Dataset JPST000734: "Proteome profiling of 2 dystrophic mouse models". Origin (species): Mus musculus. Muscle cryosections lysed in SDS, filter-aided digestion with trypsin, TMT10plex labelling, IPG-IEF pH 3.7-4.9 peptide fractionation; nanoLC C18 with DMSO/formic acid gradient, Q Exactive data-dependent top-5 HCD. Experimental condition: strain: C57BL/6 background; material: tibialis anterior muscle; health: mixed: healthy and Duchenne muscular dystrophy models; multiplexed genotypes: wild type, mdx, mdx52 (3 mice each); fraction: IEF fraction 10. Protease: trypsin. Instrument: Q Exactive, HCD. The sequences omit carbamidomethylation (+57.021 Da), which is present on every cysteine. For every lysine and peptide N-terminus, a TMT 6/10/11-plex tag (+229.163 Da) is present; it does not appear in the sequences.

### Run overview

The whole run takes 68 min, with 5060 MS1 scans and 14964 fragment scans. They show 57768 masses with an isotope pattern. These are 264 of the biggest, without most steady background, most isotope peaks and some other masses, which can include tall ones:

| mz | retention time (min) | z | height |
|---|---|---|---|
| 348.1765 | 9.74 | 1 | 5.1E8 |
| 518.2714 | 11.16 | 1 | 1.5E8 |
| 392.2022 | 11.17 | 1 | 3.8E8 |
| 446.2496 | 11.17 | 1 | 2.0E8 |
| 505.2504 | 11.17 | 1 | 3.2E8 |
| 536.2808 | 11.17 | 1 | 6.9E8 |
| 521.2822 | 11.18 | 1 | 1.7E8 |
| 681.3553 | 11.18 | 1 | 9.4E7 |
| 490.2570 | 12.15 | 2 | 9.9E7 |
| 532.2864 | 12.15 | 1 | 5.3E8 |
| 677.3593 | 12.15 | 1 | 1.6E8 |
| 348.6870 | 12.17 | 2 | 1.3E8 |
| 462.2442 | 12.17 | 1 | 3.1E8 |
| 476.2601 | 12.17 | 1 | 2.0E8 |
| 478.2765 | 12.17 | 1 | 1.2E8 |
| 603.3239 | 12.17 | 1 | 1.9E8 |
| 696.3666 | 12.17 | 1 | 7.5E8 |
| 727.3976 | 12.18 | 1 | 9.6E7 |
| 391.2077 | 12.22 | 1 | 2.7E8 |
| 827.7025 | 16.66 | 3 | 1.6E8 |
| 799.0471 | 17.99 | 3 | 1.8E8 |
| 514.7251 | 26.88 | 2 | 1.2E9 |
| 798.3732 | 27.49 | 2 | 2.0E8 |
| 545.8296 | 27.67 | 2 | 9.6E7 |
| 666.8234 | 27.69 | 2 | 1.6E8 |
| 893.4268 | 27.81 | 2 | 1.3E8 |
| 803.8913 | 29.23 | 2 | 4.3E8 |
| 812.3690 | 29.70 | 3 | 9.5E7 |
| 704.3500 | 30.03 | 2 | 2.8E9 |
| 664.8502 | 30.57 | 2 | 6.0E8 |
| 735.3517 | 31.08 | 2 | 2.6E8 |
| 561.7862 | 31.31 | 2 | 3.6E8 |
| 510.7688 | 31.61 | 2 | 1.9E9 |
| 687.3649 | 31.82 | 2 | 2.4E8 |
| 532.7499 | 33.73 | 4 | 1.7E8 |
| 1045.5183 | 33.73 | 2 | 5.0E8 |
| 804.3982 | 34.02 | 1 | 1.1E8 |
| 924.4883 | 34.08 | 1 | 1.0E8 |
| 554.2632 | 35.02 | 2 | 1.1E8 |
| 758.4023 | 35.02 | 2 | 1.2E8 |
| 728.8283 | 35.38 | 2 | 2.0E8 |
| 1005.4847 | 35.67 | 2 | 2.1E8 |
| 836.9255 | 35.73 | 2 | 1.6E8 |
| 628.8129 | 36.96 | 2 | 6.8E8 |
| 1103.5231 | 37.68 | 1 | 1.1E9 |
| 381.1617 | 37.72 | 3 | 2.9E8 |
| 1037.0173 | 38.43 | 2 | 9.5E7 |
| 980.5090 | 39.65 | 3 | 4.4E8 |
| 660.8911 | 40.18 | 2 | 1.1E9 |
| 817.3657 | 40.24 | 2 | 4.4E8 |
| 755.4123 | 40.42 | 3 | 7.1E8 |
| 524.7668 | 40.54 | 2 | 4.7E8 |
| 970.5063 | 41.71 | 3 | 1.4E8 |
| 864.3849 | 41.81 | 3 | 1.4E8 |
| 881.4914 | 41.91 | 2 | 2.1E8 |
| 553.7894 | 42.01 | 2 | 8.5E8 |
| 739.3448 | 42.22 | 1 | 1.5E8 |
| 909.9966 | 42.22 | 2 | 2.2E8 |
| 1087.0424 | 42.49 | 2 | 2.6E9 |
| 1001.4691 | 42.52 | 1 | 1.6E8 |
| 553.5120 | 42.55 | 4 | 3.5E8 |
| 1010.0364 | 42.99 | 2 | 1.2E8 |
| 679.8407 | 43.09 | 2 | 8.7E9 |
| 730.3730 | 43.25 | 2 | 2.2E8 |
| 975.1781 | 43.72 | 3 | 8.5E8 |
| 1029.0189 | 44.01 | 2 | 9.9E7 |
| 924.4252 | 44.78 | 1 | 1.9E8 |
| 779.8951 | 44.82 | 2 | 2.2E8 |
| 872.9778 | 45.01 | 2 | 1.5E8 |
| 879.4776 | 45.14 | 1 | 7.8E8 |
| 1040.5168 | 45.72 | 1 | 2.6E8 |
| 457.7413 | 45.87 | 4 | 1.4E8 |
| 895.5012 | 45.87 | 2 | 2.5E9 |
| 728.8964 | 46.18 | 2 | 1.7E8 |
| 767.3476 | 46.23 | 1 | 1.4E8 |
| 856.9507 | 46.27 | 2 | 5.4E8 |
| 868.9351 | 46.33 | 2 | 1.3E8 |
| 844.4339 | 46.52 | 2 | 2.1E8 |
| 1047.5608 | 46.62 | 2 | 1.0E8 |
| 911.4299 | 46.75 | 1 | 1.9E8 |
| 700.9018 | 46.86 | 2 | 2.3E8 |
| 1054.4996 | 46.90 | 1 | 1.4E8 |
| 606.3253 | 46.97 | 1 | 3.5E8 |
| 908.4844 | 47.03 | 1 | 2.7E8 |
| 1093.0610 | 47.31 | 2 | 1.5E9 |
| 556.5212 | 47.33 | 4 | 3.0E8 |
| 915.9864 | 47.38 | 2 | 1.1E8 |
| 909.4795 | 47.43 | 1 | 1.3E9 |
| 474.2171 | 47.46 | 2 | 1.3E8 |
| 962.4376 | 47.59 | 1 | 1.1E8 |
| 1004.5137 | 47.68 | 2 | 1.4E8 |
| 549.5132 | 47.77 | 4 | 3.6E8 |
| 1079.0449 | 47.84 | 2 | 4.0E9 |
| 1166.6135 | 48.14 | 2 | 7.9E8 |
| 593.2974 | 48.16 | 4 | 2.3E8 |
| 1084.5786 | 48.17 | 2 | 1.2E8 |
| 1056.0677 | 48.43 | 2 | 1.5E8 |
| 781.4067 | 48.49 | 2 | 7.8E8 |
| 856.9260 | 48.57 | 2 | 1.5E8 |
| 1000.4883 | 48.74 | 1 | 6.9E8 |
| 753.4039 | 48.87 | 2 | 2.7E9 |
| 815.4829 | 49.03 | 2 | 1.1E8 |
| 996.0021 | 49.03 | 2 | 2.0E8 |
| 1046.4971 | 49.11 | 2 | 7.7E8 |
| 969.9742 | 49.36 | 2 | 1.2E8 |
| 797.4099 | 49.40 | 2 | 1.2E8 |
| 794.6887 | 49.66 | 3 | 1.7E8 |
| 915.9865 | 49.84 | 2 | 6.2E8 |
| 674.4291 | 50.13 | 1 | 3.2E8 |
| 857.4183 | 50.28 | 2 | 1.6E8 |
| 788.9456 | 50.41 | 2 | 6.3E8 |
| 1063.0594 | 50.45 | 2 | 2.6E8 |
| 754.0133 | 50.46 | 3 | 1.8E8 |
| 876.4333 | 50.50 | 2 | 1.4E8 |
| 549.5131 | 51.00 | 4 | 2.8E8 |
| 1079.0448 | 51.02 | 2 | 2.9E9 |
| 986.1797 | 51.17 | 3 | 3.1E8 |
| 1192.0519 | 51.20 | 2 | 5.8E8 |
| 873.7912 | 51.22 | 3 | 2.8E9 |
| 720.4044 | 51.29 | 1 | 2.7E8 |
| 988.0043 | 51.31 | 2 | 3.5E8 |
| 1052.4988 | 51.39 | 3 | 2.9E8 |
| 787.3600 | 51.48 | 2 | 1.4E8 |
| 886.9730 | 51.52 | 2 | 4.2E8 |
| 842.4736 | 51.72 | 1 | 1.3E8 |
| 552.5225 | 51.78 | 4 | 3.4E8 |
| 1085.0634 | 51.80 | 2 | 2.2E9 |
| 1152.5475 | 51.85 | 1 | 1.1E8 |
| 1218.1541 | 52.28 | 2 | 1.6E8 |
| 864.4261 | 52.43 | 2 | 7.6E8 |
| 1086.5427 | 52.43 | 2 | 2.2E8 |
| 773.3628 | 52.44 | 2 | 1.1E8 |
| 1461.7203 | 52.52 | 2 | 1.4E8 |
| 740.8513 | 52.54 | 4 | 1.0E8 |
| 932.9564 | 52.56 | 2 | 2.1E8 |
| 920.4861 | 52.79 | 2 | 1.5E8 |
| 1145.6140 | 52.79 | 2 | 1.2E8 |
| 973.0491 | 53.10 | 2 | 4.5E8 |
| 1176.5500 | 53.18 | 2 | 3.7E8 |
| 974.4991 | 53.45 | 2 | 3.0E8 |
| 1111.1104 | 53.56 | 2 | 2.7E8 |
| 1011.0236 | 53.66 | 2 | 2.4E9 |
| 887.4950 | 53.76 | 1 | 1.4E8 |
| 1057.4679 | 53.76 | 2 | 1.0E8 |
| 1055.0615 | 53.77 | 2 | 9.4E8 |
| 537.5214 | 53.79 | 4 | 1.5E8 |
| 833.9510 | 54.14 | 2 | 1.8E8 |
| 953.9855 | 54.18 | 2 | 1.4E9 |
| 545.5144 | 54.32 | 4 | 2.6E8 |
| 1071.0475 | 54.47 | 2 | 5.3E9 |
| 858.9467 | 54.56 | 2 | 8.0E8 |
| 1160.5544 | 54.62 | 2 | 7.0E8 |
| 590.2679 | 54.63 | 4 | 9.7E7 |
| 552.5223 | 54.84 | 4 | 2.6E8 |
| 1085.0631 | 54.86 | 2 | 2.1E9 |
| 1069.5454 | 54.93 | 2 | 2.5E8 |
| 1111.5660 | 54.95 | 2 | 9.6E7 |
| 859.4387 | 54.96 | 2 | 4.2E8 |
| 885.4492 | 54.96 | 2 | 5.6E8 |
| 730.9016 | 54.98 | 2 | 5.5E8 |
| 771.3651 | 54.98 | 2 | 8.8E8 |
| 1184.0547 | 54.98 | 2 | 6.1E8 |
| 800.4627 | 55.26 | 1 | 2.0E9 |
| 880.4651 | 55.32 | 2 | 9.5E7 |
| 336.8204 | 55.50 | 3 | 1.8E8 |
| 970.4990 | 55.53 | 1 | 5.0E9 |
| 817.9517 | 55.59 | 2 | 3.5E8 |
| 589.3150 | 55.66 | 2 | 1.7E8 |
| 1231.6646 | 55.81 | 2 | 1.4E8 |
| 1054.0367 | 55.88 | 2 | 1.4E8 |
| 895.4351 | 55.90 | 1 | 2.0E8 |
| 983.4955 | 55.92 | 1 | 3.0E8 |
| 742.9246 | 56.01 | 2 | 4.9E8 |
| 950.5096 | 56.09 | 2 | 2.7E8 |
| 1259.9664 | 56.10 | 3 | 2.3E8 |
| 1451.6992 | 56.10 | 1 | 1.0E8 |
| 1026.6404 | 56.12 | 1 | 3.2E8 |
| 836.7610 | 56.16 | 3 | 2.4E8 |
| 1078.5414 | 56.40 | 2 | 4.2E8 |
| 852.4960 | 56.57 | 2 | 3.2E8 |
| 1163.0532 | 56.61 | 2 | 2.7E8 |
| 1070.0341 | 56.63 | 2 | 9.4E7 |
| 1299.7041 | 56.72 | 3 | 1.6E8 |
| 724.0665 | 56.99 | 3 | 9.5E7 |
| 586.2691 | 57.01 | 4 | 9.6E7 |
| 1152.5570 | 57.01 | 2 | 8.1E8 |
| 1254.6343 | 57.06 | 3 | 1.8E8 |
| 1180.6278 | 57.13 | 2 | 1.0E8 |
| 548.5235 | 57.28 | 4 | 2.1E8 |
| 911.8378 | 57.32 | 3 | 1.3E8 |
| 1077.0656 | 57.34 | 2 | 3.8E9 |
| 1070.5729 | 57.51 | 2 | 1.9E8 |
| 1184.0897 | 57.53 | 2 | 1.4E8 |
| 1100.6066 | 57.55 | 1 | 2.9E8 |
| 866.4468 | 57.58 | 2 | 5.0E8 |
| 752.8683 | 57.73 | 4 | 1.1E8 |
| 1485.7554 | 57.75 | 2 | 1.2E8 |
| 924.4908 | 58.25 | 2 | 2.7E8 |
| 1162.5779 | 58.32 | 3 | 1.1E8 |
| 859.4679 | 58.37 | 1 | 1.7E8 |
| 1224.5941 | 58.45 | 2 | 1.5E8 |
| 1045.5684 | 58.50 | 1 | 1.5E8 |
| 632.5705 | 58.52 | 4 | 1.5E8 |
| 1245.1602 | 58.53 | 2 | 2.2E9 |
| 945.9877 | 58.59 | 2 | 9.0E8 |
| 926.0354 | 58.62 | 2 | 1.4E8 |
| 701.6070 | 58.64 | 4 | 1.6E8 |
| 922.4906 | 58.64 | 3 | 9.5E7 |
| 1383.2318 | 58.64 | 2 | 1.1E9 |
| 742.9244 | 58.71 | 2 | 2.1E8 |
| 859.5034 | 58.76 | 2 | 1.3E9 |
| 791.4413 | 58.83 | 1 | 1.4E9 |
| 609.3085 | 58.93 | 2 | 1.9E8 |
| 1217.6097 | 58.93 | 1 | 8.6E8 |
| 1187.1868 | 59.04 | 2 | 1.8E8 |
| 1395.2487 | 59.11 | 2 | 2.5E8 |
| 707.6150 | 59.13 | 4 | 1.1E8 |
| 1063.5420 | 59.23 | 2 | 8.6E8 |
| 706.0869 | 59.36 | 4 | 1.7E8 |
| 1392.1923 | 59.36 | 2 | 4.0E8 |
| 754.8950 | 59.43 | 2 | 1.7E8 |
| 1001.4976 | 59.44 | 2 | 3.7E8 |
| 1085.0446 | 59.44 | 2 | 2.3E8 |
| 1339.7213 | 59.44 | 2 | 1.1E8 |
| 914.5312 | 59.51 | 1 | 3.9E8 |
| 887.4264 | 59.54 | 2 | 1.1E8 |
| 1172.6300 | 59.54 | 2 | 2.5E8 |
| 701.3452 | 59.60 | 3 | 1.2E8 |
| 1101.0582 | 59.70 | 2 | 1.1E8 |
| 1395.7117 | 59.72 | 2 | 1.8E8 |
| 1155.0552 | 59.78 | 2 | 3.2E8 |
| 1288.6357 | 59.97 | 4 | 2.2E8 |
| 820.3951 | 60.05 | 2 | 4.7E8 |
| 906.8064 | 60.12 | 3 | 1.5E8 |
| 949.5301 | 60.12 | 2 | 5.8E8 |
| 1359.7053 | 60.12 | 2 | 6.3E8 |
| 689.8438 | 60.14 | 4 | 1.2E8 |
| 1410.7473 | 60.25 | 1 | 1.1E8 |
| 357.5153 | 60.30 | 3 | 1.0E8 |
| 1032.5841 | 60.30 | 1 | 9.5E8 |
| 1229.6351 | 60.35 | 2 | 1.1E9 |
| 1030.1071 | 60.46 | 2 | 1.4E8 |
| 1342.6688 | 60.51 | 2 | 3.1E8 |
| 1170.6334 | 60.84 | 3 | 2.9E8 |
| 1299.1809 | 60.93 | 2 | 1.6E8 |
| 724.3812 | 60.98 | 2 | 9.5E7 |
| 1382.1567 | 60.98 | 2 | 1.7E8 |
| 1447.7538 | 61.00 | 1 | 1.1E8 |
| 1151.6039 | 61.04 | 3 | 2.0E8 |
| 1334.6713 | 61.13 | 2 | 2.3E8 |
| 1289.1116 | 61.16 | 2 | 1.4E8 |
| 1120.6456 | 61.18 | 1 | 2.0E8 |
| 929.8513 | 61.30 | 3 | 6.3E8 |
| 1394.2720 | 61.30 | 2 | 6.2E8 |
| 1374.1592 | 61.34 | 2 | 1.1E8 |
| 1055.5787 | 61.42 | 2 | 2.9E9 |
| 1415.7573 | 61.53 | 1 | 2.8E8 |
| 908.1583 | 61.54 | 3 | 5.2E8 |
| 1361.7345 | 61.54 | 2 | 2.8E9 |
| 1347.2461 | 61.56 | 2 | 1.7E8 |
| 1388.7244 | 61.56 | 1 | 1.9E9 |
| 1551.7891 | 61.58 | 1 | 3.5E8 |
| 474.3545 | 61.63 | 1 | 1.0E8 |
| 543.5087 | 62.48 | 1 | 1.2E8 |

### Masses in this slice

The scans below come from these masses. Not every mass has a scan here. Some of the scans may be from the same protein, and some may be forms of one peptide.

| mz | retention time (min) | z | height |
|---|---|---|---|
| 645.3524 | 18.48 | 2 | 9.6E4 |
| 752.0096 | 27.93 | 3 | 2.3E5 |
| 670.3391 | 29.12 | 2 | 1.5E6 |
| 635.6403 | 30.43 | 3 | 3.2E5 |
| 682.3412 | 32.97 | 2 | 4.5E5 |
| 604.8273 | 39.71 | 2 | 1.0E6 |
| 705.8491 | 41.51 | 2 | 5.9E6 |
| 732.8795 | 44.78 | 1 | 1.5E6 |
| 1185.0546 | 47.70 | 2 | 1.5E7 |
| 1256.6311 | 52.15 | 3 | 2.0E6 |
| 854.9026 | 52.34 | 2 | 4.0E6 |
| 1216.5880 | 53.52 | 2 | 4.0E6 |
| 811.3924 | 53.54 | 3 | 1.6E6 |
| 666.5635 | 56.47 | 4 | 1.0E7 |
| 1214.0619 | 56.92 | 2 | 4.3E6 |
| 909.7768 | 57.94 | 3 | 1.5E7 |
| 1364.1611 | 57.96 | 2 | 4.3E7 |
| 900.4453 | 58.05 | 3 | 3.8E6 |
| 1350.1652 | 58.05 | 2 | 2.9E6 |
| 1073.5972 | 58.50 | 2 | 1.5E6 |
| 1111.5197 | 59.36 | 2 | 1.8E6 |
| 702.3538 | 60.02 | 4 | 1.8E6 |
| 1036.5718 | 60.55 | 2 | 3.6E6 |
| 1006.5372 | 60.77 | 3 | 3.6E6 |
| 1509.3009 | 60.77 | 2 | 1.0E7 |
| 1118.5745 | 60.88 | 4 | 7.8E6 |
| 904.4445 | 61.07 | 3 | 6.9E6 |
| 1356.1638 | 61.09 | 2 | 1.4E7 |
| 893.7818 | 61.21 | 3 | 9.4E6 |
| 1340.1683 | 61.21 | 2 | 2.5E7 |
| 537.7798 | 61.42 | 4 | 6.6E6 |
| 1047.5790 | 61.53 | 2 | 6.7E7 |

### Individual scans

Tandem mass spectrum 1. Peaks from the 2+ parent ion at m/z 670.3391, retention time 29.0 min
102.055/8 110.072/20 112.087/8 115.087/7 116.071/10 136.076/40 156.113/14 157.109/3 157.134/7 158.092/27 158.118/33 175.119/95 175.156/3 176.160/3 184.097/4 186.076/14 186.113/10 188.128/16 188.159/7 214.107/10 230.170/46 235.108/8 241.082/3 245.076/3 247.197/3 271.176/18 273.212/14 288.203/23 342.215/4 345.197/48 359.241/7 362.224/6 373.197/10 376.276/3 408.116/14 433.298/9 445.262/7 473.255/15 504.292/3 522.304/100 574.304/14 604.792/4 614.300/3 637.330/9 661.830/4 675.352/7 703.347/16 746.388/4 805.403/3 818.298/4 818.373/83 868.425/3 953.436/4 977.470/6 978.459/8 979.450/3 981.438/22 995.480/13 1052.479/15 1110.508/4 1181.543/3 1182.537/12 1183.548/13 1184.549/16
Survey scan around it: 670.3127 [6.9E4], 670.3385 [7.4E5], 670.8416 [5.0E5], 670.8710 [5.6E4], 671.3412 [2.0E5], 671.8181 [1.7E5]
Putative peptide: DQTEDYALR (prob. 0.99)
Protein: Methionine synthase (Mtr, A6H5Y3)
Ion assignments: y1 (175.119) | y2 (288.203) | y3 (359.241) | y4 (522.304) | y5 (637.330) | y8 (995.480) | b1 (345.197) | b2 (473.255) | b3 (574.304) | b4 (703.347) | b5 (818.373) | b6 (981.438) | b7 (1052.479) | y1-H2O (157.109) | y1-NH3 (158.092) | y2-NH3 (271.176) | y3-NH3 (342.215) | y4-H2O (504.292) | y8-H2O (977.470) | y8-NH3 (978.459) | a2 (445.262) | a4 (675.352) | a6 (953.436) | p-NH3^2 (661.830) | internal YA (235.108) | internal ED (245.076) | imm. E (102.055) | imm. R-NH3 (112.087) | imm. Y (136.076) | whole tag (230.170)

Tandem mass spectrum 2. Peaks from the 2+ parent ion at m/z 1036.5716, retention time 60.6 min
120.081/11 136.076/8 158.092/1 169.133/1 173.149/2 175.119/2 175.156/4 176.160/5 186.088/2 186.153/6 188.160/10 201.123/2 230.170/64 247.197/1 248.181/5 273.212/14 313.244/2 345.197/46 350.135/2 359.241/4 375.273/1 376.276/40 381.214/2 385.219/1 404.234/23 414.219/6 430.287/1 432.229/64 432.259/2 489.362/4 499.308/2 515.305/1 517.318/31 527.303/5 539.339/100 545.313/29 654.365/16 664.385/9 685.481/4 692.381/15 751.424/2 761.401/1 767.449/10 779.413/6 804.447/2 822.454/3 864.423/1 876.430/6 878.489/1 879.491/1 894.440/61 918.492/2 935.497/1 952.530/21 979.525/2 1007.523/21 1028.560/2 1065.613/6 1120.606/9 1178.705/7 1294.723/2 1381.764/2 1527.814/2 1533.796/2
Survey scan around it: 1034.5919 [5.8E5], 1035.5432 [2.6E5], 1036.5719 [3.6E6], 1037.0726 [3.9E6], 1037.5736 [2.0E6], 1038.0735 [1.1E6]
Putative peptide: DSIFSN(+0.98)LIGQLDYK (prob. 0.99)
Protein: Trifunctional enzyme subunit alpha, mitochondrial (Hadha, Q8BMS1)
Ion assignments: y1 (376.276) | y2 (539.339) | y3 (654.365) | y4 (767.449) | y6 (952.530) | y7 (1065.613) | y8 (1178.705) | y11 (1527.814) | b1 (345.197) | b2 (432.229) | b3 (545.313) | b4 (692.381) | b5 (779.413) | b6 (894.440) | b7 (1007.523) | b8 (1120.606) | b12 (1533.796) | y5-NH3 (878.489) | y6-NH3 (935.497) | b2-H2O (414.219) | b3-H2O (527.303) | b5-H2O (761.401) | b6-H2O (876.430) | a2 (404.234) | a3 (517.318) | a4 (664.385) | a5 (751.424) | a7 (979.525) | internal GQ-CO (158.092) | internal GQ (186.088) | internal SI (201.123) | internal FSN(+0.98) (350.135) | imm. F (120.081) | imm. Y (136.076) | whole tag (230.170) | y5-NH3 iso1 (879.491)

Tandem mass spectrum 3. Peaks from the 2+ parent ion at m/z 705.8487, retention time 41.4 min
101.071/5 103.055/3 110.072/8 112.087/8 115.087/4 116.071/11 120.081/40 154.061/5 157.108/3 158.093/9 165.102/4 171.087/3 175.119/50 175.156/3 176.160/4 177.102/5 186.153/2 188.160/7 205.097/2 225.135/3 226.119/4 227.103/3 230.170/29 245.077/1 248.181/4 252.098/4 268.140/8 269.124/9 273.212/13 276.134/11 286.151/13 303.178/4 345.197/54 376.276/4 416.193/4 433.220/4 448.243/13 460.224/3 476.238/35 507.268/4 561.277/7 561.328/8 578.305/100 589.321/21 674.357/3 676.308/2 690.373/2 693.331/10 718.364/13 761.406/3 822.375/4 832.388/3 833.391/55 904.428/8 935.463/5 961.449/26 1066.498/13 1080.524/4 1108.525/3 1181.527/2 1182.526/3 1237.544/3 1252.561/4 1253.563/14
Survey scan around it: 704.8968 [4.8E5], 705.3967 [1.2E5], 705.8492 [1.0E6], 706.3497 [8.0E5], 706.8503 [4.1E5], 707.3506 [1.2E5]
Putative peptide: DMIEDAGFQR (prob. 0.99)
Protein: 2-methoxy-6-polyprenyl-1,4-benzoquinol methylase, mitochondrial (Coq5, Q9CXI0)
Ion assignments: y1 (175.119) | y2 (303.178) | y4 (507.268) | y5 (578.305) | y6 (693.331) | y7 (822.375) | y8 (935.463) | y9 (1066.498) | b1 (345.197) | b2 (476.238) | b3 (589.321) | b4 (718.364) | b5 (833.391) | b6 (904.428) | b7 (961.449) | b8 (1108.525) | y1-H2O (157.108) | y1-NH3 (158.093) | y2-NH3 (286.151) | y3-NH3 (433.220) | y5-NH3 (561.277) | y6-NH3 (676.308) | a2 (448.243) | a3 (561.328) | a4 (690.373) | a8 (1080.524) | internal GF-CO (177.102) | internal GF (205.097) | internal ED (245.077) | internal FQ (276.134) | imm. Q (101.071) | imm. R-NH3 (112.087) | imm. F (120.081) | whole tag (230.170)

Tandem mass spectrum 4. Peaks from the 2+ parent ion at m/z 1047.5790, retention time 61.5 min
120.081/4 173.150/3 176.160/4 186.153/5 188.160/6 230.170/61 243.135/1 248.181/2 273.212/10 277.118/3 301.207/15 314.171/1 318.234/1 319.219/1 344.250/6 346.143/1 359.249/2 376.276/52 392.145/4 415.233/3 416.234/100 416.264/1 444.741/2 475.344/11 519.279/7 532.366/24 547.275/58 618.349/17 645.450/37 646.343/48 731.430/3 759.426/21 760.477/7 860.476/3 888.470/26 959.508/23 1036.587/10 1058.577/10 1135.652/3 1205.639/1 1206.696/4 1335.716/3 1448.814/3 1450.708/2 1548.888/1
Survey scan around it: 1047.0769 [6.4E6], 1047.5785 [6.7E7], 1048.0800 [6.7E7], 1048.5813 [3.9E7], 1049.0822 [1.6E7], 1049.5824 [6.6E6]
Putative peptide: ADMVIEAVFEDLGVK (prob. 0.99)
Protein: Trifunctional enzyme subunit alpha, mitochondrial (Hadha, Q8BMS1)
Ion assignments: y1 (376.276) | y2 (475.344) | y3 (532.366) | y4 (645.450) | y5 (760.477) | y7 (1036.587) | y8 (1135.652) | y9 (1206.696) | y11 (1448.814) | b1 (301.207) | b2 (416.234) | b3 (547.275) | b4 (646.343) | b5 (759.426) | b6 (888.470) | b7 (959.508) | b8 (1058.577) | b9 (1205.639) | y1-NH3 (359.249) | a1 (273.212) | a3 (519.279) | a4 (618.349) | a5 (731.430) | a6 (860.476) | internal IE (243.135) | internal FE (277.118) | internal IEA (314.171) | internal DMV (346.143) | internal FED (392.145) | imm. F (120.081) | whole tag (230.170)

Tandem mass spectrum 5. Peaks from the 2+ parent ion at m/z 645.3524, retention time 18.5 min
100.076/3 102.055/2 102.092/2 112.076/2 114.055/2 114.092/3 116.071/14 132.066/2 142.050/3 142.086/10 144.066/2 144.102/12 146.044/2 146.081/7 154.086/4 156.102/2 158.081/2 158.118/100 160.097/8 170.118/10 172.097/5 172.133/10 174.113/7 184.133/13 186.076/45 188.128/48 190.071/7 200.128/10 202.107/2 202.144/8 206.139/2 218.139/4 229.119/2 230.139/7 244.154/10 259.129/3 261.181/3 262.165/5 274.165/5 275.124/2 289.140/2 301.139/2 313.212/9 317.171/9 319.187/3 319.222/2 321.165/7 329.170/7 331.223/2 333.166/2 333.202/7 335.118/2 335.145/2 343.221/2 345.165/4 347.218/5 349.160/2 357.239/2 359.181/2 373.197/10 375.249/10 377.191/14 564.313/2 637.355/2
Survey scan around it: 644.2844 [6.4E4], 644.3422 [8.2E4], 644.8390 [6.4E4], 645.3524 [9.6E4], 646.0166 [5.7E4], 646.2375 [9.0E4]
Putative peptide: unidentified

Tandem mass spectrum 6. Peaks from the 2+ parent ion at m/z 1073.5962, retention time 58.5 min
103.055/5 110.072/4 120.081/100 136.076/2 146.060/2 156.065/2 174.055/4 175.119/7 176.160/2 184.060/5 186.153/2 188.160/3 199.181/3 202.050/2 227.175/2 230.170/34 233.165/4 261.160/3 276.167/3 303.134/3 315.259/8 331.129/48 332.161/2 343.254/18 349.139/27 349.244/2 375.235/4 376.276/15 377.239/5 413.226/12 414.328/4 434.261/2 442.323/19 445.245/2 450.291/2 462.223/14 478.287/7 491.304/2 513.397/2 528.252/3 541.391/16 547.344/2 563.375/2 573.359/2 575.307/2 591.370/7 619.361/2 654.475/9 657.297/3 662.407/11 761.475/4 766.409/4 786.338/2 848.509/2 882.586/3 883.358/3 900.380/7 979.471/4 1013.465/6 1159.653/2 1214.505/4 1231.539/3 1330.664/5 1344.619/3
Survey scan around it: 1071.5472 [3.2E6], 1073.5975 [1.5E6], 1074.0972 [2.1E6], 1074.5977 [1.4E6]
Putative peptide: LVVIIDGLDACEQDK (prob. 0.99)
Protein: Kinase D-interacting substrate of 220 kDa (Kidins220, E9Q9B7)
Ion assignments: y1 (376.276) | y2 (491.304) | y3 (619.361) | y6 (979.471) | b1 (343.254) | b2 (442.323) | b3 (541.391) | b4 (654.475) | b6 (882.586) | a1 (315.259) | a2 (414.328) | a3 (513.397) | whole tag (230.170)

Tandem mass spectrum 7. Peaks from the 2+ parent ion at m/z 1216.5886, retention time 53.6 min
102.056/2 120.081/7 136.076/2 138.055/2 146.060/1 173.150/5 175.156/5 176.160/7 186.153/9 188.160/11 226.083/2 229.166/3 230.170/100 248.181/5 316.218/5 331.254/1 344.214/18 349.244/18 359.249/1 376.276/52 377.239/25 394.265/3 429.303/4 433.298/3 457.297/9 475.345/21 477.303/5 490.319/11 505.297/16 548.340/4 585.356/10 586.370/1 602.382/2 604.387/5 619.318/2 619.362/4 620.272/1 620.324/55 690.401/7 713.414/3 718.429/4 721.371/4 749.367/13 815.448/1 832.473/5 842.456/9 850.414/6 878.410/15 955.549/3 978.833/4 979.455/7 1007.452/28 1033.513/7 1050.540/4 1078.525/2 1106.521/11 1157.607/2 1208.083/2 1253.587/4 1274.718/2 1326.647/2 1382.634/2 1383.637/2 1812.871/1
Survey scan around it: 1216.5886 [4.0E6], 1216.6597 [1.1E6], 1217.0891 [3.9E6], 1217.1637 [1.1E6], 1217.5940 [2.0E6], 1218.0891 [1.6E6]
Putative peptide: FQDEEEVFEW(+31.99)NNEVK (prob. 0.90)
Protein: Alpha-aminoadipic semialdehyde dehydrogenase (Aldh7a1, Q9DBF1)
Ion assignments: y1 (376.276) | y2 (475.345) | y3 (604.387) | y4 (718.429) | y5 (832.473) | y6 (1050.540) | y8 (1326.647) | b1 (377.239) | b2 (505.297) | b3 (620.324) | b4 (749.367) | b5 (878.410) | b6 (1007.452) | b7 (1106.521) | b8 (1253.587) | b9 (1382.634) | y1-NH3 (359.249) | y5-NH3 (815.448) | y6-NH3 (1033.513) | a1 (349.244) | a2 (477.303) | a4 (721.371) | a5 (850.414) | a6 (979.455) | a7 (1078.525) | p-NH3^2 (1208.083) | imm. E (102.056) | imm. F (120.081) | whole tag (230.170) | b9 iso1 (1383.637)

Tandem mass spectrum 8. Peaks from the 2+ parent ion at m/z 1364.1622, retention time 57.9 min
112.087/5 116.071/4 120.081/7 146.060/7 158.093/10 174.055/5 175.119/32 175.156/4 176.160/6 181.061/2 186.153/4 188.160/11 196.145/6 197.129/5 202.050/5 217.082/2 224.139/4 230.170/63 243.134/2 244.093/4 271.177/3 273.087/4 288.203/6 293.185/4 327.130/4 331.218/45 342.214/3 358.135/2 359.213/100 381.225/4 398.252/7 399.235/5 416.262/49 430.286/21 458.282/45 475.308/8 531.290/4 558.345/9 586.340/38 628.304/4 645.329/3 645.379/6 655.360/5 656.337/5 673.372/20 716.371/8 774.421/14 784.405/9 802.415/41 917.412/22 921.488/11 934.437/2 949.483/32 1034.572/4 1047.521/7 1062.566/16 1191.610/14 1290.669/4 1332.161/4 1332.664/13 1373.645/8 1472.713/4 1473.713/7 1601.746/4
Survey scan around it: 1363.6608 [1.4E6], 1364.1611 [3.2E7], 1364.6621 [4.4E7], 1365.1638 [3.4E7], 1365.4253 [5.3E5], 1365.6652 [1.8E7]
Putative peptide: EVQSEFIEVM(+15.99)NEIW(+31.99)ANDQIR (prob. 0.90)
Protein: Trifunctional enzyme subunit alpha, mitochondrial (Hadha, Q8BMS1)
Ion assignments: y1 (175.119) | y2 (288.203) | y3 (416.262) | y4 (531.290) | y5 (645.329) | y6 (716.371) | y7 (934.437) | y8 (1047.521) | b1 (359.213) | b2 (458.282) | b3 (586.340) | b4 (673.372) | b5 (802.415) | b6 (949.483) | b7 (1062.566) | b8 (1191.610) | b9 (1290.669) | y1-NH3 (158.093) | y2-NH3 (271.177) | y3-H2O (398.252) | y3-NH3 (399.235) | y5-NH3 (628.304) | y7-NH3 (917.412) | y11-CH4SO (1373.645) | y12-CH4SO (1472.713) | b4-H2O (655.360) | b5-H2O (784.405) | a1 (331.218) | a2 (430.286) | a3 (558.345) | a4 (645.379) | a5 (774.421) | a6 (921.488) | a7 (1034.572) | p-CH4SO^2 (1332.161) | internal SE (217.082) | internal IE (243.134) | internal NE (244.093) | internal NDQ (358.135) | imm. R-NH3 (112.087) | imm. F (120.081) | whole tag (230.170) | y12-CH4SO iso1 (1473.713)

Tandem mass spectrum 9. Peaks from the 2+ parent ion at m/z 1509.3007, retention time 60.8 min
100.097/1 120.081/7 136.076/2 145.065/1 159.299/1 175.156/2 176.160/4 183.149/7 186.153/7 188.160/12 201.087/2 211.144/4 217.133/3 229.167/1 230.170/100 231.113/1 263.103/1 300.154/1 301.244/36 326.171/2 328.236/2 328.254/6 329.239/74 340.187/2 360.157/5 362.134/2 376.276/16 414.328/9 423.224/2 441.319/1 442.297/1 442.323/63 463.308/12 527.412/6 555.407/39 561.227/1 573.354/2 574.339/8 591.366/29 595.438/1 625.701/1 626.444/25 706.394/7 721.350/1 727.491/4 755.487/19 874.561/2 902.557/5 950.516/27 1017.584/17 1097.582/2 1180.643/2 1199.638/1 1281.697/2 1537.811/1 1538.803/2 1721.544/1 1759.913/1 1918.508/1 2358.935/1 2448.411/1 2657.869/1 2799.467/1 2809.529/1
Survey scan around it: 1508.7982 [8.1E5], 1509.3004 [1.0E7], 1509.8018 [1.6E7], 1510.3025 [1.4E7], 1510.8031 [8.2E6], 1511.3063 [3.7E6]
Putative peptide: VILAEFDYTAQPLETFPFDQSK (prob. 0.99)
Protein: Sulfide:quinone oxidoreductase, mitochondrial (Sqor, Q9R112)
Ion assignments: y1 (376.276) | y2 (463.308) | y3 (591.366) | y4 (706.394) | y6 (950.516) | y7 (1097.582) | y11 (1537.811) | b1 (329.239) | b2 (442.323) | b3 (555.407) | b4 (626.444) | b5 (755.487) | b6 (902.557) | b7 (1017.584) | b8 (1180.643) | b9 (1281.697) | y3-H2O (573.354) | y3-NH3 (574.339) | a1 (301.244) | a2 (414.328) | a3 (527.412) | a5 (727.491) | a6 (874.561) | internal PL-CO (183.149) | internal AE (201.087) | internal PL (211.144) | internal FD (263.103) | internal PLE (340.187) | internal PFD (360.157) | imm. F (120.081) | imm. Y (136.076) | whole tag (230.170) | y11 iso1 (1538.803)

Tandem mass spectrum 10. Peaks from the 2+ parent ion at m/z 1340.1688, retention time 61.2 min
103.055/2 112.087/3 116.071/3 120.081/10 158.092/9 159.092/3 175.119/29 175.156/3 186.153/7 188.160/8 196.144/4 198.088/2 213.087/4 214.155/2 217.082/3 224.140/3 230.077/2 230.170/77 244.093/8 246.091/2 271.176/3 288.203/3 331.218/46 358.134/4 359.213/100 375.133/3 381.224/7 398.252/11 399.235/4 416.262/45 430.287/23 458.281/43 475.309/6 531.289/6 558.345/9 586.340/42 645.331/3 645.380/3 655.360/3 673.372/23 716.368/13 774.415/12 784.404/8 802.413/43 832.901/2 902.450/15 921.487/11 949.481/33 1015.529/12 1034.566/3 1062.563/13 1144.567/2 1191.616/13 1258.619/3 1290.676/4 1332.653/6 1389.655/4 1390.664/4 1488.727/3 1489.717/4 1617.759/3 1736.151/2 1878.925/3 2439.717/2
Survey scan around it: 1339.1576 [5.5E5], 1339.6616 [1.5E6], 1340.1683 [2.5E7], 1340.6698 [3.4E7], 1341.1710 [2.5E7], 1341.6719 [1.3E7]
Compared with scan 8, the neutral mass is about 47.99 Da lighter. Recurring here: that scan's b8, b9, y1, y2, y3, y4, y5 and y6.
Putative peptide: EVQSEFIEVMNEIWANDQIR (prob. 0.99)
Protein: Trifunctional enzyme subunit alpha, mitochondrial (Hadha, Q8BMS1)
Ion assignments: y1 (175.119) | y2 (288.203) | y3 (416.262) | y4 (531.289) | y5 (645.331) | y6 (716.368) | y7 (902.450) | y8 (1015.529) | y9 (1144.567) | y10 (1258.619) | y11 (1389.655) | y12 (1488.727) | y13 (1617.759) | b1 (359.213) | b2 (458.281) | b3 (586.340) | b4 (673.372) | b5 (802.413) | b6 (949.481) | b7 (1062.563) | b8 (1191.616) | b9 (1290.676) | y1-NH3 (158.092) | y2-NH3 (271.176) | y3-H2O (398.252) | y3-NH3 (399.235) | b4-H2O (655.360) | b5-H2O (784.404) | a1 (331.218) | a2 (430.287) | a3 (558.345) | a4 (645.380) | a5 (774.415) | a6 (921.487) | a7 (1034.566) | internal SE (217.082) | internal ND (230.077) | internal NE (244.093) | internal MN (246.091) | internal NDQ (358.134) | internal MNE (375.133) | imm. R-NH3 (112.087) | imm. F (120.081) | imm. W (159.092) | whole tag (230.170) | y11 iso1 (1390.664)

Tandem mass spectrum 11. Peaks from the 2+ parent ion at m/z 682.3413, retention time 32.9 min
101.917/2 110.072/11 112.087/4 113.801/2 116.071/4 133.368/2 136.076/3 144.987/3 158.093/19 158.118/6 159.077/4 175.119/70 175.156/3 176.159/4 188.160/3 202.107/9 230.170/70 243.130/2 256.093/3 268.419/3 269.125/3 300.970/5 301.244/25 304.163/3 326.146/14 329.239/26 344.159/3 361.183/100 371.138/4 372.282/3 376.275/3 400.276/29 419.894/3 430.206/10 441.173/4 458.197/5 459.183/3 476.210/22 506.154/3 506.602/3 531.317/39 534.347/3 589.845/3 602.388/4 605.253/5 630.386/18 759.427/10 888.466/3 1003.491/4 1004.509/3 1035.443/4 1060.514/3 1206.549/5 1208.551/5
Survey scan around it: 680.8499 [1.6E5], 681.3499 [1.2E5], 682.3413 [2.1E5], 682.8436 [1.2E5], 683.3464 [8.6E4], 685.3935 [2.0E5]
Putative peptide: VAMVEEN(+0.98)GER (prob. 0.99)
Protein: NudC domain-containing protein 3 (Nudcd3, Q8R1N4)
Ion assignments: y1 (175.119) | y2 (304.163) | y3 (361.183) | y4 (476.210) | y5 (605.253) | y9 (1035.443) | b1 (329.239) | b2 (400.276) | b3 (531.317) | b4 (630.386) | b5 (759.427) | b6 (888.466) | b7 (1003.491) | b8 (1060.514) | y1-NH3 (158.093) | y3-NH3 (344.159) | y4-H2O (458.197) | y4-NH3 (459.183) | a1 (301.244) | a2 (372.282) | a4 (602.388) | imm. R-NH3 (112.087) | whole tag (230.170)

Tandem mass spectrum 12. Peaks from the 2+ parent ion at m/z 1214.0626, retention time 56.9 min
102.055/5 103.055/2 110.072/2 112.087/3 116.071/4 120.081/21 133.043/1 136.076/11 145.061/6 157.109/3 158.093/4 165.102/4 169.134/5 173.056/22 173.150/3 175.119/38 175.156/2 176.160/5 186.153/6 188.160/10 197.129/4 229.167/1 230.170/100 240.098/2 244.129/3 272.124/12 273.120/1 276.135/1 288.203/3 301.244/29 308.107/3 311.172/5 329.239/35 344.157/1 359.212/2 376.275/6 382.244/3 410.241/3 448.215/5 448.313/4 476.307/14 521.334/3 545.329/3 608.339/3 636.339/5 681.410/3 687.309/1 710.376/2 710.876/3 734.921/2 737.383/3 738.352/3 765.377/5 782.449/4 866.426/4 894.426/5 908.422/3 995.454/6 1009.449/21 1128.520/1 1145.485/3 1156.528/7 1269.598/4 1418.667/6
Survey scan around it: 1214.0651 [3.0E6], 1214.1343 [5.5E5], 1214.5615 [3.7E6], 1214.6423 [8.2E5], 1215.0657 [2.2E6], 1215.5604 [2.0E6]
Putative peptide: VFCEEDFLYSGFQQSADR (prob. 0.99)
Protein: LIM domain-containing protein 1 (Limd1, Q9QXD8)
Ion assignments: y1 (175.119) | y4 (448.215) | y8 (908.422) | y9 (995.454) | y12 (1418.667) | b1 (329.239) | b2 (476.307) | b3 (636.339) | b4 (765.377) | b5 (894.426) | b6 (1009.449) | b7 (1156.528) | b8 (1269.598) | y1-H2O (157.109) | y1-NH3 (158.093) | y2-NH3 (273.120) | y3-NH3 (344.157) | y6-NH3 (687.309) | a1 (301.244) | a2 (448.313) | a3 (608.339) | a4 (737.383) | a5 (866.426) | a7 (1128.520) | internal SG (145.061) | internal FQ (276.135) | internal FC (308.107) | imm. E (102.055) | imm. R-NH3 (112.087) | imm. F (120.081) | imm. C(cam) (133.043) | imm. Y (136.076) | whole tag (230.170)

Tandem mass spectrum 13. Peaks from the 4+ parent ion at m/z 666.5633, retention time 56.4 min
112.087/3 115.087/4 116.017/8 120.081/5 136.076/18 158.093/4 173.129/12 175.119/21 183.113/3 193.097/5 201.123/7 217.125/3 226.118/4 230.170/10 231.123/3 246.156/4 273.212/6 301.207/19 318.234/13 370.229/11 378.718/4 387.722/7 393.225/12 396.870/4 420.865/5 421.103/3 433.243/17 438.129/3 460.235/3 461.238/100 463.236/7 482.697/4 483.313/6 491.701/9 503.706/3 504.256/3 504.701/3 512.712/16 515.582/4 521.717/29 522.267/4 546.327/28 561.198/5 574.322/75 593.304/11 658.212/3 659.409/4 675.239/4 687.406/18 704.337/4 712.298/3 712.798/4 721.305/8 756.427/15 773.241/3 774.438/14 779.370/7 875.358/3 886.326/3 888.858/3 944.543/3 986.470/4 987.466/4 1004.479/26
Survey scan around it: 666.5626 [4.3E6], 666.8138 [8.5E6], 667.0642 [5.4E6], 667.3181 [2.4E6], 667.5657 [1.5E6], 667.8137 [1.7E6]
Putative peptide: ACLISLGYDIGNDPQGEAEFAR and a calcium ion in place of two protons (+37.947 Da), position not fixed by the fragments (prob. 0.90)
Protein: Alpha-actinin-1 (Actn1, Q7TPR4)
Ion assignments: y1 (175.119) | y2 (246.156) | y3 (393.225) | y4 (522.267) | y5 (593.304) | y7 (779.370) | y9 (1004.479) | y13^2 (721.305) | y16^2 (888.858) | b1 (301.207) | b2 (461.238) | b3 (574.322) | b4 (687.406) | b5 (774.438) | b7 (944.543) | y1-NH3 (158.093) | y4-H2O (504.256) | y6-H2O (704.337) | y9-H2O (986.470) | y13-H2O^2 (712.298) | y13-NH3^2 (712.798) | b5-H2O (756.427) | a1 (273.212) | a2 (433.243) | a3 (546.327) | a4 (659.409) | internal IS-CO (173.129) | internal IS-H2O (183.113) | internal IS (201.123) | internal PQ (226.118) | internal IGND(+37.95) (438.129) | imm. R-NH3 (112.087) | imm. F (120.081) | imm. Y (136.076) | whole tag (230.170) | y9-H2O iso1 (987.466)

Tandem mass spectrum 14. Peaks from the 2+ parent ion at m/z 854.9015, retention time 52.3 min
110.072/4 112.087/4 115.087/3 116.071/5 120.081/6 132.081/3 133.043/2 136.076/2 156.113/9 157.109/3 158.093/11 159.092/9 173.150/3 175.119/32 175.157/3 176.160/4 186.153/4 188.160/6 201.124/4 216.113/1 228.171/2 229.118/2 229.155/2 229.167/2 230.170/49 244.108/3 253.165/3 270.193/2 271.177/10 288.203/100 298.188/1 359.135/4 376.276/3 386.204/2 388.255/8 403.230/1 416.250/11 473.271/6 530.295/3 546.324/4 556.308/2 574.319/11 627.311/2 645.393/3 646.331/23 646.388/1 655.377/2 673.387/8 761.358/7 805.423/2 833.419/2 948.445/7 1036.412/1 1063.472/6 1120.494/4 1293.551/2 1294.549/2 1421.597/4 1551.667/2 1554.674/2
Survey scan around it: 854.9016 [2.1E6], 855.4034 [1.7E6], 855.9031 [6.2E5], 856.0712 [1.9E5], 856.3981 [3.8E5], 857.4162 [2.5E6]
Putative peptide: WGTVCDDGWDLR (prob. 0.99)
Protein: Soluble scavenger receptor cysteine-rich domain-containing protein SSC5D (Ssc5d, Q8BV57)
Ion assignments: y1 (175.119) | y2 (288.203) | y3 (403.230) | y5 (646.331) | y6 (761.358) | y8 (1036.412) | y11 (1293.551) | b1 (416.250) | b2 (473.271) | b3 (574.319) | b4 (673.387) | b5 (833.419) | b6 (948.445) | b7 (1063.472) | b8 (1120.494) | b10 (1421.597) | y1-H2O (157.109) | y1-NH3 (158.093) | y2-H2O (270.193) | y2-NH3 (271.177) | y3-NH3 (386.204) | b3-H2O (556.308) | b4-H2O (655.377) | a1 (388.255) | a3 (546.324) | a4 (645.393) | a5 (805.423) | internal TV (201.124) | internal GW-CO (216.113) | internal DL (229.118) | internal GW (244.108) | internal DGW (359.135) | imm. R-NH3 (112.087) | imm. C(cam) (133.043) | imm. W (159.092) | whole tag (230.170) | y11 iso1 (1294.549)

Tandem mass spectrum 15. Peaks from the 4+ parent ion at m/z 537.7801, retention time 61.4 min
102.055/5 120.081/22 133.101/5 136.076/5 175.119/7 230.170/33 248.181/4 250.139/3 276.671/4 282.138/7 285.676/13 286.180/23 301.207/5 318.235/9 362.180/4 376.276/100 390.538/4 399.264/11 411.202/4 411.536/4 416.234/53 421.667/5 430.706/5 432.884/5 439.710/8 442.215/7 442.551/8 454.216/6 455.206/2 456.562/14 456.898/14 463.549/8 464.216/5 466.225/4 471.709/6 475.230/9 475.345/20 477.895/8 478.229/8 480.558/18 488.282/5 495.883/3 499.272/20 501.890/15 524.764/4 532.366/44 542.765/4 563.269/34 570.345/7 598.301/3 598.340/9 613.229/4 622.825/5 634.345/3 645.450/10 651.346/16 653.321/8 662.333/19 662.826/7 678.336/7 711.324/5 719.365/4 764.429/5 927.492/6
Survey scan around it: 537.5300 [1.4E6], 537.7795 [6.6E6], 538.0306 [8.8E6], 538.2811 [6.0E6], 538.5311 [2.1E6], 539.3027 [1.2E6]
Against scan 4, the neutral mass is about 53.95 Da heavier. Recurring here: that scan's b1, b2, y1, y2, y3 and y4.
Putative peptide: ADM(+15.99)VIEAVFEDLGVK with a potassium ion in place of a proton (+37.956 Da); the site is not settled (prob. 0.90)
Protein: Trifunctional enzyme subunit alpha, mitochondrial (Hadha, Q8BMS1)
Ion assignments: y1 (376.276) | y2 (475.345) | y3 (532.366) | y4 (645.450) | y9^2 (622.825) | b1 (301.207) | b2 (416.234) | b3 (563.269) | b4 (662.333) | b3-CH4SO (499.272) | b4-CH4SO (598.340) | a4 (634.345) | imm. E (102.055) | imm. F (120.081) | whole tag (230.170)

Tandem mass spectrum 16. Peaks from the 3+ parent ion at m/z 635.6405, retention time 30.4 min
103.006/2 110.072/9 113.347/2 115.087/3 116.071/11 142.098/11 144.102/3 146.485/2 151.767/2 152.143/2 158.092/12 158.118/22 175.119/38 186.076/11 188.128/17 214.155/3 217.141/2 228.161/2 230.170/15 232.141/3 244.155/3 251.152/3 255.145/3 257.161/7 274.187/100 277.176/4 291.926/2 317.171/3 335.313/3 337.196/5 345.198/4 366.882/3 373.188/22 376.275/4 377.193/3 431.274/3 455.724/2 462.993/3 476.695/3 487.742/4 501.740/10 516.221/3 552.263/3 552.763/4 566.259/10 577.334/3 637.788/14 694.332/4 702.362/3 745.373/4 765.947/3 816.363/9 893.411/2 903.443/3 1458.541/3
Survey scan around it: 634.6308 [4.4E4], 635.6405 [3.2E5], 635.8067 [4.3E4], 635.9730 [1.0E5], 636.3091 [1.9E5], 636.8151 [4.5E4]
Putative peptide: DREDQEEE(+14.02)LEDVR (prob. 0.85)
Protein: Myosin XVIIIb (Myo18b, E9PV66)
Ion assignments: y1 (175.119) | y2 (274.187) | y7 (903.443) | b1 (345.198) | b2^2 (251.152) | b4 (745.373) | b4^2 (373.188) | b6^2 (501.740) | b7^2 (566.259) | b8^2 (637.788) | b9^2 (694.332) | b11^2 (816.363) | y1-NH3 (158.092) | y2-NH3 (257.161) | whole tag (230.170)

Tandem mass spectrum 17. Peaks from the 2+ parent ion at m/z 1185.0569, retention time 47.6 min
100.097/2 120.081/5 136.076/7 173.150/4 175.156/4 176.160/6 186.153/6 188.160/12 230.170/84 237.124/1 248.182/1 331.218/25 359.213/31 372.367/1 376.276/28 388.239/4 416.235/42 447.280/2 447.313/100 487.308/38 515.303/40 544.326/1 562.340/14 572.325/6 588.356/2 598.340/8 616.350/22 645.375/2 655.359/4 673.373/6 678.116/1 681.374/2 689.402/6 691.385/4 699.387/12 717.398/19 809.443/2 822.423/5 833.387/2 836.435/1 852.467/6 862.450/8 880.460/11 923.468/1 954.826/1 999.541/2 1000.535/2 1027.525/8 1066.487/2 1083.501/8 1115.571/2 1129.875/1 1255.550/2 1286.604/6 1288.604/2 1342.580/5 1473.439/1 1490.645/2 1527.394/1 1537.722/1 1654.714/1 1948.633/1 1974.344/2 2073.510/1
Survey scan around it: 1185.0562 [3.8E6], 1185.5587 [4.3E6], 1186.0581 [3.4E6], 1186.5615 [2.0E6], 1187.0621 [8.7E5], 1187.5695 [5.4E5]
Putative peptide: EGVTTYFSGDCTMEDAK (prob. 0.99)
Protein: Dipeptidyl peptidase 3 (Dpp3, Q99KK7)
Ion assignments: y1 (376.276) | y2 (447.313) | y3 (562.340) | y4 (691.385) | y5 (822.423) | y6 (923.468) | y7 (1083.501) | y9 (1255.550) | y10 (1342.580) | b1 (359.213) | b2 (416.235) | b3 (515.303) | b4 (616.350) | b5 (717.398) | b6 (880.460) | b7 (1027.525) | b10 (1286.604) | y3-H2O (544.326) | y4-H2O (673.373) | b4-H2O (598.340) | b5-H2O (699.387) | b6-H2O (862.450) | a1 (331.218) | a2 (388.239) | a3 (487.308) | a4 (588.356) | a5 (689.402) | a6 (852.467) | a7 (999.541) | imm. F (120.081) | imm. Y (136.076) | whole tag (230.170) | a7 iso1 (1000.535)

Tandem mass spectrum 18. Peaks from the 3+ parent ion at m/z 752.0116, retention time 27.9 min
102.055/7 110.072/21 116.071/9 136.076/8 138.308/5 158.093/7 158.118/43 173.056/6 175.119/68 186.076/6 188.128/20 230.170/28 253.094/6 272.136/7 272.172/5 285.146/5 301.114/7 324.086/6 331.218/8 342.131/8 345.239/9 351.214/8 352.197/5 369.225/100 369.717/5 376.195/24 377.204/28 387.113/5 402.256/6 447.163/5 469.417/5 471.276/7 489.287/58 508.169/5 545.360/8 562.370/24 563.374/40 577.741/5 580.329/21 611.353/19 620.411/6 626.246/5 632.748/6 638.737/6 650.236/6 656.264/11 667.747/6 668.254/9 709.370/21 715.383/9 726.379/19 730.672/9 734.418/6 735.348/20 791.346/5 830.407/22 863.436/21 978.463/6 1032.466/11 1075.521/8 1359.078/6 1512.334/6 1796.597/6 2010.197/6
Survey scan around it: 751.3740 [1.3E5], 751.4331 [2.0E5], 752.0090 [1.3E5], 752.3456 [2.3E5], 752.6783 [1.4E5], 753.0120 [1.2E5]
Putative peptide: TASPEDSDM(+15.99)PDHDLEPPR (prob. 0.99)
Protein: E3 ubiquitin-protein ligase UBR5 (Ubr5, Q80TP3)
Ion assignments: y1 (175.119) | y2 (272.172) | y3 (369.225) | y5 (611.353) | y6 (726.379) | y7 (863.436) | y8 (978.463) | y9 (1075.521) | b1 (331.218) | b2 (402.256) | b3 (489.287) | b5 (715.383) | b6 (830.407) | b8 (1032.466) | y1-NH3 (158.093) | y3-H2O (351.214) | y3-NH3 (352.197) | b3-H2O (471.276) | p-CH4SO^3 (730.672) | internal DH (253.094) | internal PED (342.131) | imm. E (102.055) | imm. H (110.072) | whole tag (230.170)

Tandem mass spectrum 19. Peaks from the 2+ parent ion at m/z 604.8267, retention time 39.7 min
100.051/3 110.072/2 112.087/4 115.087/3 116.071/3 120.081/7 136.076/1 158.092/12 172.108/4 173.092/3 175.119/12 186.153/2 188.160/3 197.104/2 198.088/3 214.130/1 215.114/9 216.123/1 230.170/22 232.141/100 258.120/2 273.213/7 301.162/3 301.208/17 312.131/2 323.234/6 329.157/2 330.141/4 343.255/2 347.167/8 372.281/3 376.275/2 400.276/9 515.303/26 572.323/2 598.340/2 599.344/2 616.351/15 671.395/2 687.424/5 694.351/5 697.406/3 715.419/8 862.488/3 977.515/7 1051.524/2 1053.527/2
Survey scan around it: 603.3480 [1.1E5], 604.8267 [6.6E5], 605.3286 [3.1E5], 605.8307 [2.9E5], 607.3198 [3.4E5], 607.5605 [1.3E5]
Putative peptide: AVDTVFN(+0.98)GR (prob. 0.99)
Protein: EMILIN-1 (Emilin1, Q99K41)
Ion assignments: y1 (175.119) | y2 (232.141) | y3 (347.167) | y6 (694.351) | b1 (301.208) | b2 (400.276) | b3 (515.303) | b4 (616.351) | b5 (715.419) | b6 (862.488) | b7 (977.515) | y1-NH3 (158.092) | y2-H2O (214.130) | y2-NH3 (215.114) | y3-H2O (329.157) | y3-NH3 (330.141) | b4-H2O (598.340) | b5-H2O (697.406) | a1 (273.213) | a2 (372.281) | a5 (687.424) | imm. R-NH3 (112.087) | imm. F (120.081) | whole tag (230.170)

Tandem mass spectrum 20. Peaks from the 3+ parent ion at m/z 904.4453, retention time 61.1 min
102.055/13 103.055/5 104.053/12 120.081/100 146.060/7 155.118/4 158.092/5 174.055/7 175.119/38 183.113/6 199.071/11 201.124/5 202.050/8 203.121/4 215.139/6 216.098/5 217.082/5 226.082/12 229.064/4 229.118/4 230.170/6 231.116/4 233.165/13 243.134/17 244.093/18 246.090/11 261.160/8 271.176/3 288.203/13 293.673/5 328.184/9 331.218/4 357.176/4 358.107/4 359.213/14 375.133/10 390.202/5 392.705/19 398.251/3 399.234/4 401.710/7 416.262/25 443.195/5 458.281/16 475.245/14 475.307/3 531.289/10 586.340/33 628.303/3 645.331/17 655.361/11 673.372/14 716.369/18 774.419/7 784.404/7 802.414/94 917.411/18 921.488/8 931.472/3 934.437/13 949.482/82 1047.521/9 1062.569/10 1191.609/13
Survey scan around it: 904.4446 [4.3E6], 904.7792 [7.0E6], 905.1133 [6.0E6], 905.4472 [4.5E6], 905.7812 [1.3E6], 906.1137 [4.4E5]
Relative to scan 8, this peptide measures about 16.00 Da lighter. Recurring here: scan 8's y1, y2, y3, y4, y5, y6, y7 and y8.
Putative peptide: EVQSEFIEVMNEIW(+31.99)ANDQIR (prob. 0.90)
Protein: Trifunctional enzyme subunit alpha, mitochondrial (Hadha, Q8BMS1)
Ion assignments: y1 (175.119) | y2 (288.203) | y3 (416.262) | y4 (531.289) | y5 (645.331) | y6 (716.369) | y7 (934.437) | y8 (1047.521) | b1 (359.213) | b2 (458.281) | b3 (586.340) | b4 (673.372) | b5 (802.414) | b6 (949.482) | b7 (1062.569) | b8 (1191.609) | y1-NH3 (158.092) | y2-NH3 (271.176) | y3-H2O (398.251) | y3-NH3 (399.234) | y5-NH3 (628.303) | y7-NH3 (917.411) | b4-H2O (655.361) | b5-H2O (784.404) | b6-H2O (931.472) | a1 (331.218) | a5 (774.419) | a6 (921.488) | internal SE-H2O (199.071) | internal EV-CO (201.124) | internal VM-CO (203.121) | internal IE-CO (215.139) | internal QS (216.098) | internal SE (217.082) | internal NE-H2O (226.082) | internal EV (229.118) | internal VM (231.116) | internal FI-CO (233.165) | internal IE (243.134) | internal NE (244.093) | internal MN (246.090) | internal FI (261.160) | internal NEI (357.176) | internal MNE (375.133) | internal EFI (390.202) | imm. E (102.055) | imm. M (104.053) | imm. F (120.081) | whole tag (230.170)

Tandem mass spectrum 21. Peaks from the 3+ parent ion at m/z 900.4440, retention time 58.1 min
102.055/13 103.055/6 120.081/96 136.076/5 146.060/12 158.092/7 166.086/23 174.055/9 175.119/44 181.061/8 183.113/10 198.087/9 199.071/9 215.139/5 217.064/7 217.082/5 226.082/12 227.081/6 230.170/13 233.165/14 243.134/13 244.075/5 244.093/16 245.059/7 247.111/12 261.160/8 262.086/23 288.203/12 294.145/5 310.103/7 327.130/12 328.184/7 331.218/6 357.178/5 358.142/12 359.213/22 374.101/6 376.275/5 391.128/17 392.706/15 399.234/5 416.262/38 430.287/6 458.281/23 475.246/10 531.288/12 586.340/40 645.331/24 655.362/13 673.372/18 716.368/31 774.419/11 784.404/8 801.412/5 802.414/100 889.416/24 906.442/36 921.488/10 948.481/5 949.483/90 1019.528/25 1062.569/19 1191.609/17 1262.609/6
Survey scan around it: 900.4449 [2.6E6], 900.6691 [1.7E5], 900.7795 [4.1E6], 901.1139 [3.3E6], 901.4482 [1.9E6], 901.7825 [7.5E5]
Against scan 10, this peptide measures about 19.99 Da heavier. The peaks in common include that scan's b7, b8, y1, y2, y3, y4, y5 and y6.
Putative peptide: EVQSEFIEVM(+15.99)NEIW(+3.99)ANDQIR (prob. 0.90)
Protein: Trifunctional enzyme subunit alpha, mitochondrial (Hadha, Q8BMS1)
Ion assignments: y1 (175.119) | y2 (288.203) | y3 (416.262) | y4 (531.288) | y5 (645.331) | y6 (716.368) | y7 (906.442) | y8 (1019.528) | y10 (1262.609) | b1 (359.213) | b2 (458.281) | b3 (586.340) | b4 (673.372) | b5 (802.414) | b6 (949.483) | b7 (1062.569) | b8 (1191.609) | y1-NH3 (158.092) | y3-NH3 (399.234) | y7-NH3 (889.416) | b4-H2O (655.362) | b5-H2O (784.404) | a1 (331.218) | a2 (430.287) | a5 (774.419) | a6 (921.488) | internal SE-H2O (199.071) | internal IE-CO (215.139) | internal SE (217.082) | internal NE-H2O (226.082) | internal FI-CO (233.165) | internal IE (243.134) | internal NE (244.093) | internal VM(+15.99) (247.111) | internal FI (261.160) | internal M(+15.99)N (262.086) | internal NEI (357.178) | internal M(+15.99)NE (391.128) | imm. E (102.055) | imm. F (120.081) | whole tag (230.170)

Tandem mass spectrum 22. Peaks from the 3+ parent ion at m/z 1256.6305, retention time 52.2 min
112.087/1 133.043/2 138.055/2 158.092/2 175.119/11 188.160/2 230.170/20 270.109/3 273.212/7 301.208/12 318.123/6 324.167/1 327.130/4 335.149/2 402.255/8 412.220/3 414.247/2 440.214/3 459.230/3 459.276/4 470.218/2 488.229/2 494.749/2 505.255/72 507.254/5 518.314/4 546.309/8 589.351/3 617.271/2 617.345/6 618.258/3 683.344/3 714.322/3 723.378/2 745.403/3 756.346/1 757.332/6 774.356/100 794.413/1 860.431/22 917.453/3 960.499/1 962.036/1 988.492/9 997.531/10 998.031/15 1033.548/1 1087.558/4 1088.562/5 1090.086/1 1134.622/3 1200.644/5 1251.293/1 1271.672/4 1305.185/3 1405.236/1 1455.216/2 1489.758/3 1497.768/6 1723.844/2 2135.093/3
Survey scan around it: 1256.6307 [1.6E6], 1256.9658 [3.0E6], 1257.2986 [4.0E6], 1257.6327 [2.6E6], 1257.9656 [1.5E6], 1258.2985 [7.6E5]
Putative peptide: ATGSAQDGAVIAPSRPLGDALTLSEAEADPGDGLCR (prob. 0.90)
Protein: Rho guanine nucleotide exchange factor 12 (Arhgef12, Q8R4H2)
Ion assignments: y1 (175.119) | y2 (335.149) | y4 (505.255) | y7 (774.356) | b1 (301.208) | b2 (402.255) | b3 (459.276) | b4 (546.309) | b5 (617.345) | b6 (745.403) | b7 (860.431) | b8 (917.453) | b9 (988.492) | b10 (1087.558) | b11 (1200.644) | b12 (1271.672) | b19^2 (997.531) | b29^2 (1497.768) | y1-NH3 (158.092) | y2-NH3 (318.123) | y4-NH3 (488.229) | y7-H2O (756.346) | y7-NH3 (757.332) | a1 (273.212) | a4 (518.314) | a5 (589.351) | a9 (960.499) | internal DPG (270.109) | internal PGDG (327.130) | internal PGDGL (440.214) | imm. R-NH3 (112.087) | imm. C(cam) (133.043) | whole tag (230.170) | b19^2 iso1 (998.031) | b10 iso1 (1088.562)

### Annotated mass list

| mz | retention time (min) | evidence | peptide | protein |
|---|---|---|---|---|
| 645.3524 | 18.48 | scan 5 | no label | - |
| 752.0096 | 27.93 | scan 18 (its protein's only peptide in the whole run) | TASPEDSDM(+15.99)PDHDLEPPR | Ubr5 (rests on one peptide) |
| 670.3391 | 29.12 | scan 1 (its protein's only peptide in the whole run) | DQTEDYALR | Mtr (rests on one peptide) |
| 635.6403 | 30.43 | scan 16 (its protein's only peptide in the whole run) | DREDQEEE(+14.02)LEDVR | Myo18b (rests on one peptide) |
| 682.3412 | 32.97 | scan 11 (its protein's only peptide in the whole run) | VAMVEEN(+0.98)GER | Nudcd3 (rests on one peptide) |
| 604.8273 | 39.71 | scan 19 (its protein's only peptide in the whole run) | AVDTVFN(+0.98)GR | Emilin1 (rests on one peptide) |
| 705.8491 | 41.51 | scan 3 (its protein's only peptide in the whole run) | DMIEDAGFQR | Coq5 (rests on one peptide) |
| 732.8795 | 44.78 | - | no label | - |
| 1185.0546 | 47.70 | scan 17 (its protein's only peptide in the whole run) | EGVTTYFSGDCTMEDAK | Dpp3 (rests on one peptide) |
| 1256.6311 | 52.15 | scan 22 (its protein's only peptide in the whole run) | ATGSAQDGAVIAPSRPLGDALTLSEAEADPGDGLCR | Arhgef12 (rests on one peptide) |
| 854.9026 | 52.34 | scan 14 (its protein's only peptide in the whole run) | WGTVCDDGWDLR | Ssc5d (rests on one peptide) |
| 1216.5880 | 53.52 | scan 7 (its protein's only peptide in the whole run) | FQDEEEVFEW(+31.99)NNEVK | Aldh7a1 (rests on one peptide) |
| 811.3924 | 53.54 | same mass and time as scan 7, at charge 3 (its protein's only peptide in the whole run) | FQDEEEVFEW(+31.99)NNEVK | Aldh7a1 (rests on one peptide) |
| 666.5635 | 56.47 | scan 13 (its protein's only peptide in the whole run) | ACLISLGYDIGNDPQGEAEFAR and a calcium ion in place of two protons (+37.947 Da), position not fixed by the fragments | Actn1 (rests on one peptide) |
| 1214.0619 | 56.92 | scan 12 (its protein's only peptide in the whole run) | VFCEEDFLYSGFQQSADR | Limd1 (rests on one peptide) |
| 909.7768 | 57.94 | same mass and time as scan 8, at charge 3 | EVQSEFIEVM(+15.99)NEIW(+31.99)ANDQIR | Hadha |
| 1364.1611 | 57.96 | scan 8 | EVQSEFIEVM(+15.99)NEIW(+31.99)ANDQIR | Hadha |
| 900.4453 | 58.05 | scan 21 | EVQSEFIEVM(+15.99)NEIW(+3.99)ANDQIR | Hadha |
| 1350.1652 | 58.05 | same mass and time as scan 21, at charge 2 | EVQSEFIEVM(+15.99)NEIW(+3.99)ANDQIR | Hadha |
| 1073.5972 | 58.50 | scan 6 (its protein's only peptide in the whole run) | LVVIIDGLDACEQDK | Kidins220 (rests on one peptide) |
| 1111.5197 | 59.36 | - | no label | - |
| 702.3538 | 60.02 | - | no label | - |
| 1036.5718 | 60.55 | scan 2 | DSIFSN(+0.98)LIGQLDYK | Hadha |
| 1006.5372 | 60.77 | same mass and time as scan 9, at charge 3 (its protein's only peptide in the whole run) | VILAEFDYTAQPLETFPFDQSK | Sqor (rests on one peptide) |
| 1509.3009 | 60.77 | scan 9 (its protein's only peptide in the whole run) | VILAEFDYTAQPLETFPFDQSK | Sqor (rests on one peptide) |
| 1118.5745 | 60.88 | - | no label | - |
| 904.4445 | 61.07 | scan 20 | EVQSEFIEVMNEIW(+31.99)ANDQIR | Hadha |
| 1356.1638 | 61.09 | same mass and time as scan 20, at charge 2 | EVQSEFIEVMNEIW(+31.99)ANDQIR | Hadha |
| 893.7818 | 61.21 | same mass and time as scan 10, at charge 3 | EVQSEFIEVMNEIWANDQIR | Hadha |
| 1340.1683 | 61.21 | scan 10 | EVQSEFIEVMNEIWANDQIR | Hadha |
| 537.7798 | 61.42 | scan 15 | ADM(+15.99)VIEAVFEDLGVK with a potassium ion in place of a proton (+37.956 Da) (unlocalised) | Hadha |
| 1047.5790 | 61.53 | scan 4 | ADMVIEAVFEDLGVK | Hadha |

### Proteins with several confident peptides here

- Scans 2, 4, 8, 10, 15, 20 and 21: 3 peptides of Trifunctional enzyme subunit alpha, mitochondrial (Hadha, Q8BMS1). These scans cover residues 67-86, 423-436 and 441-455 of its 763 residues.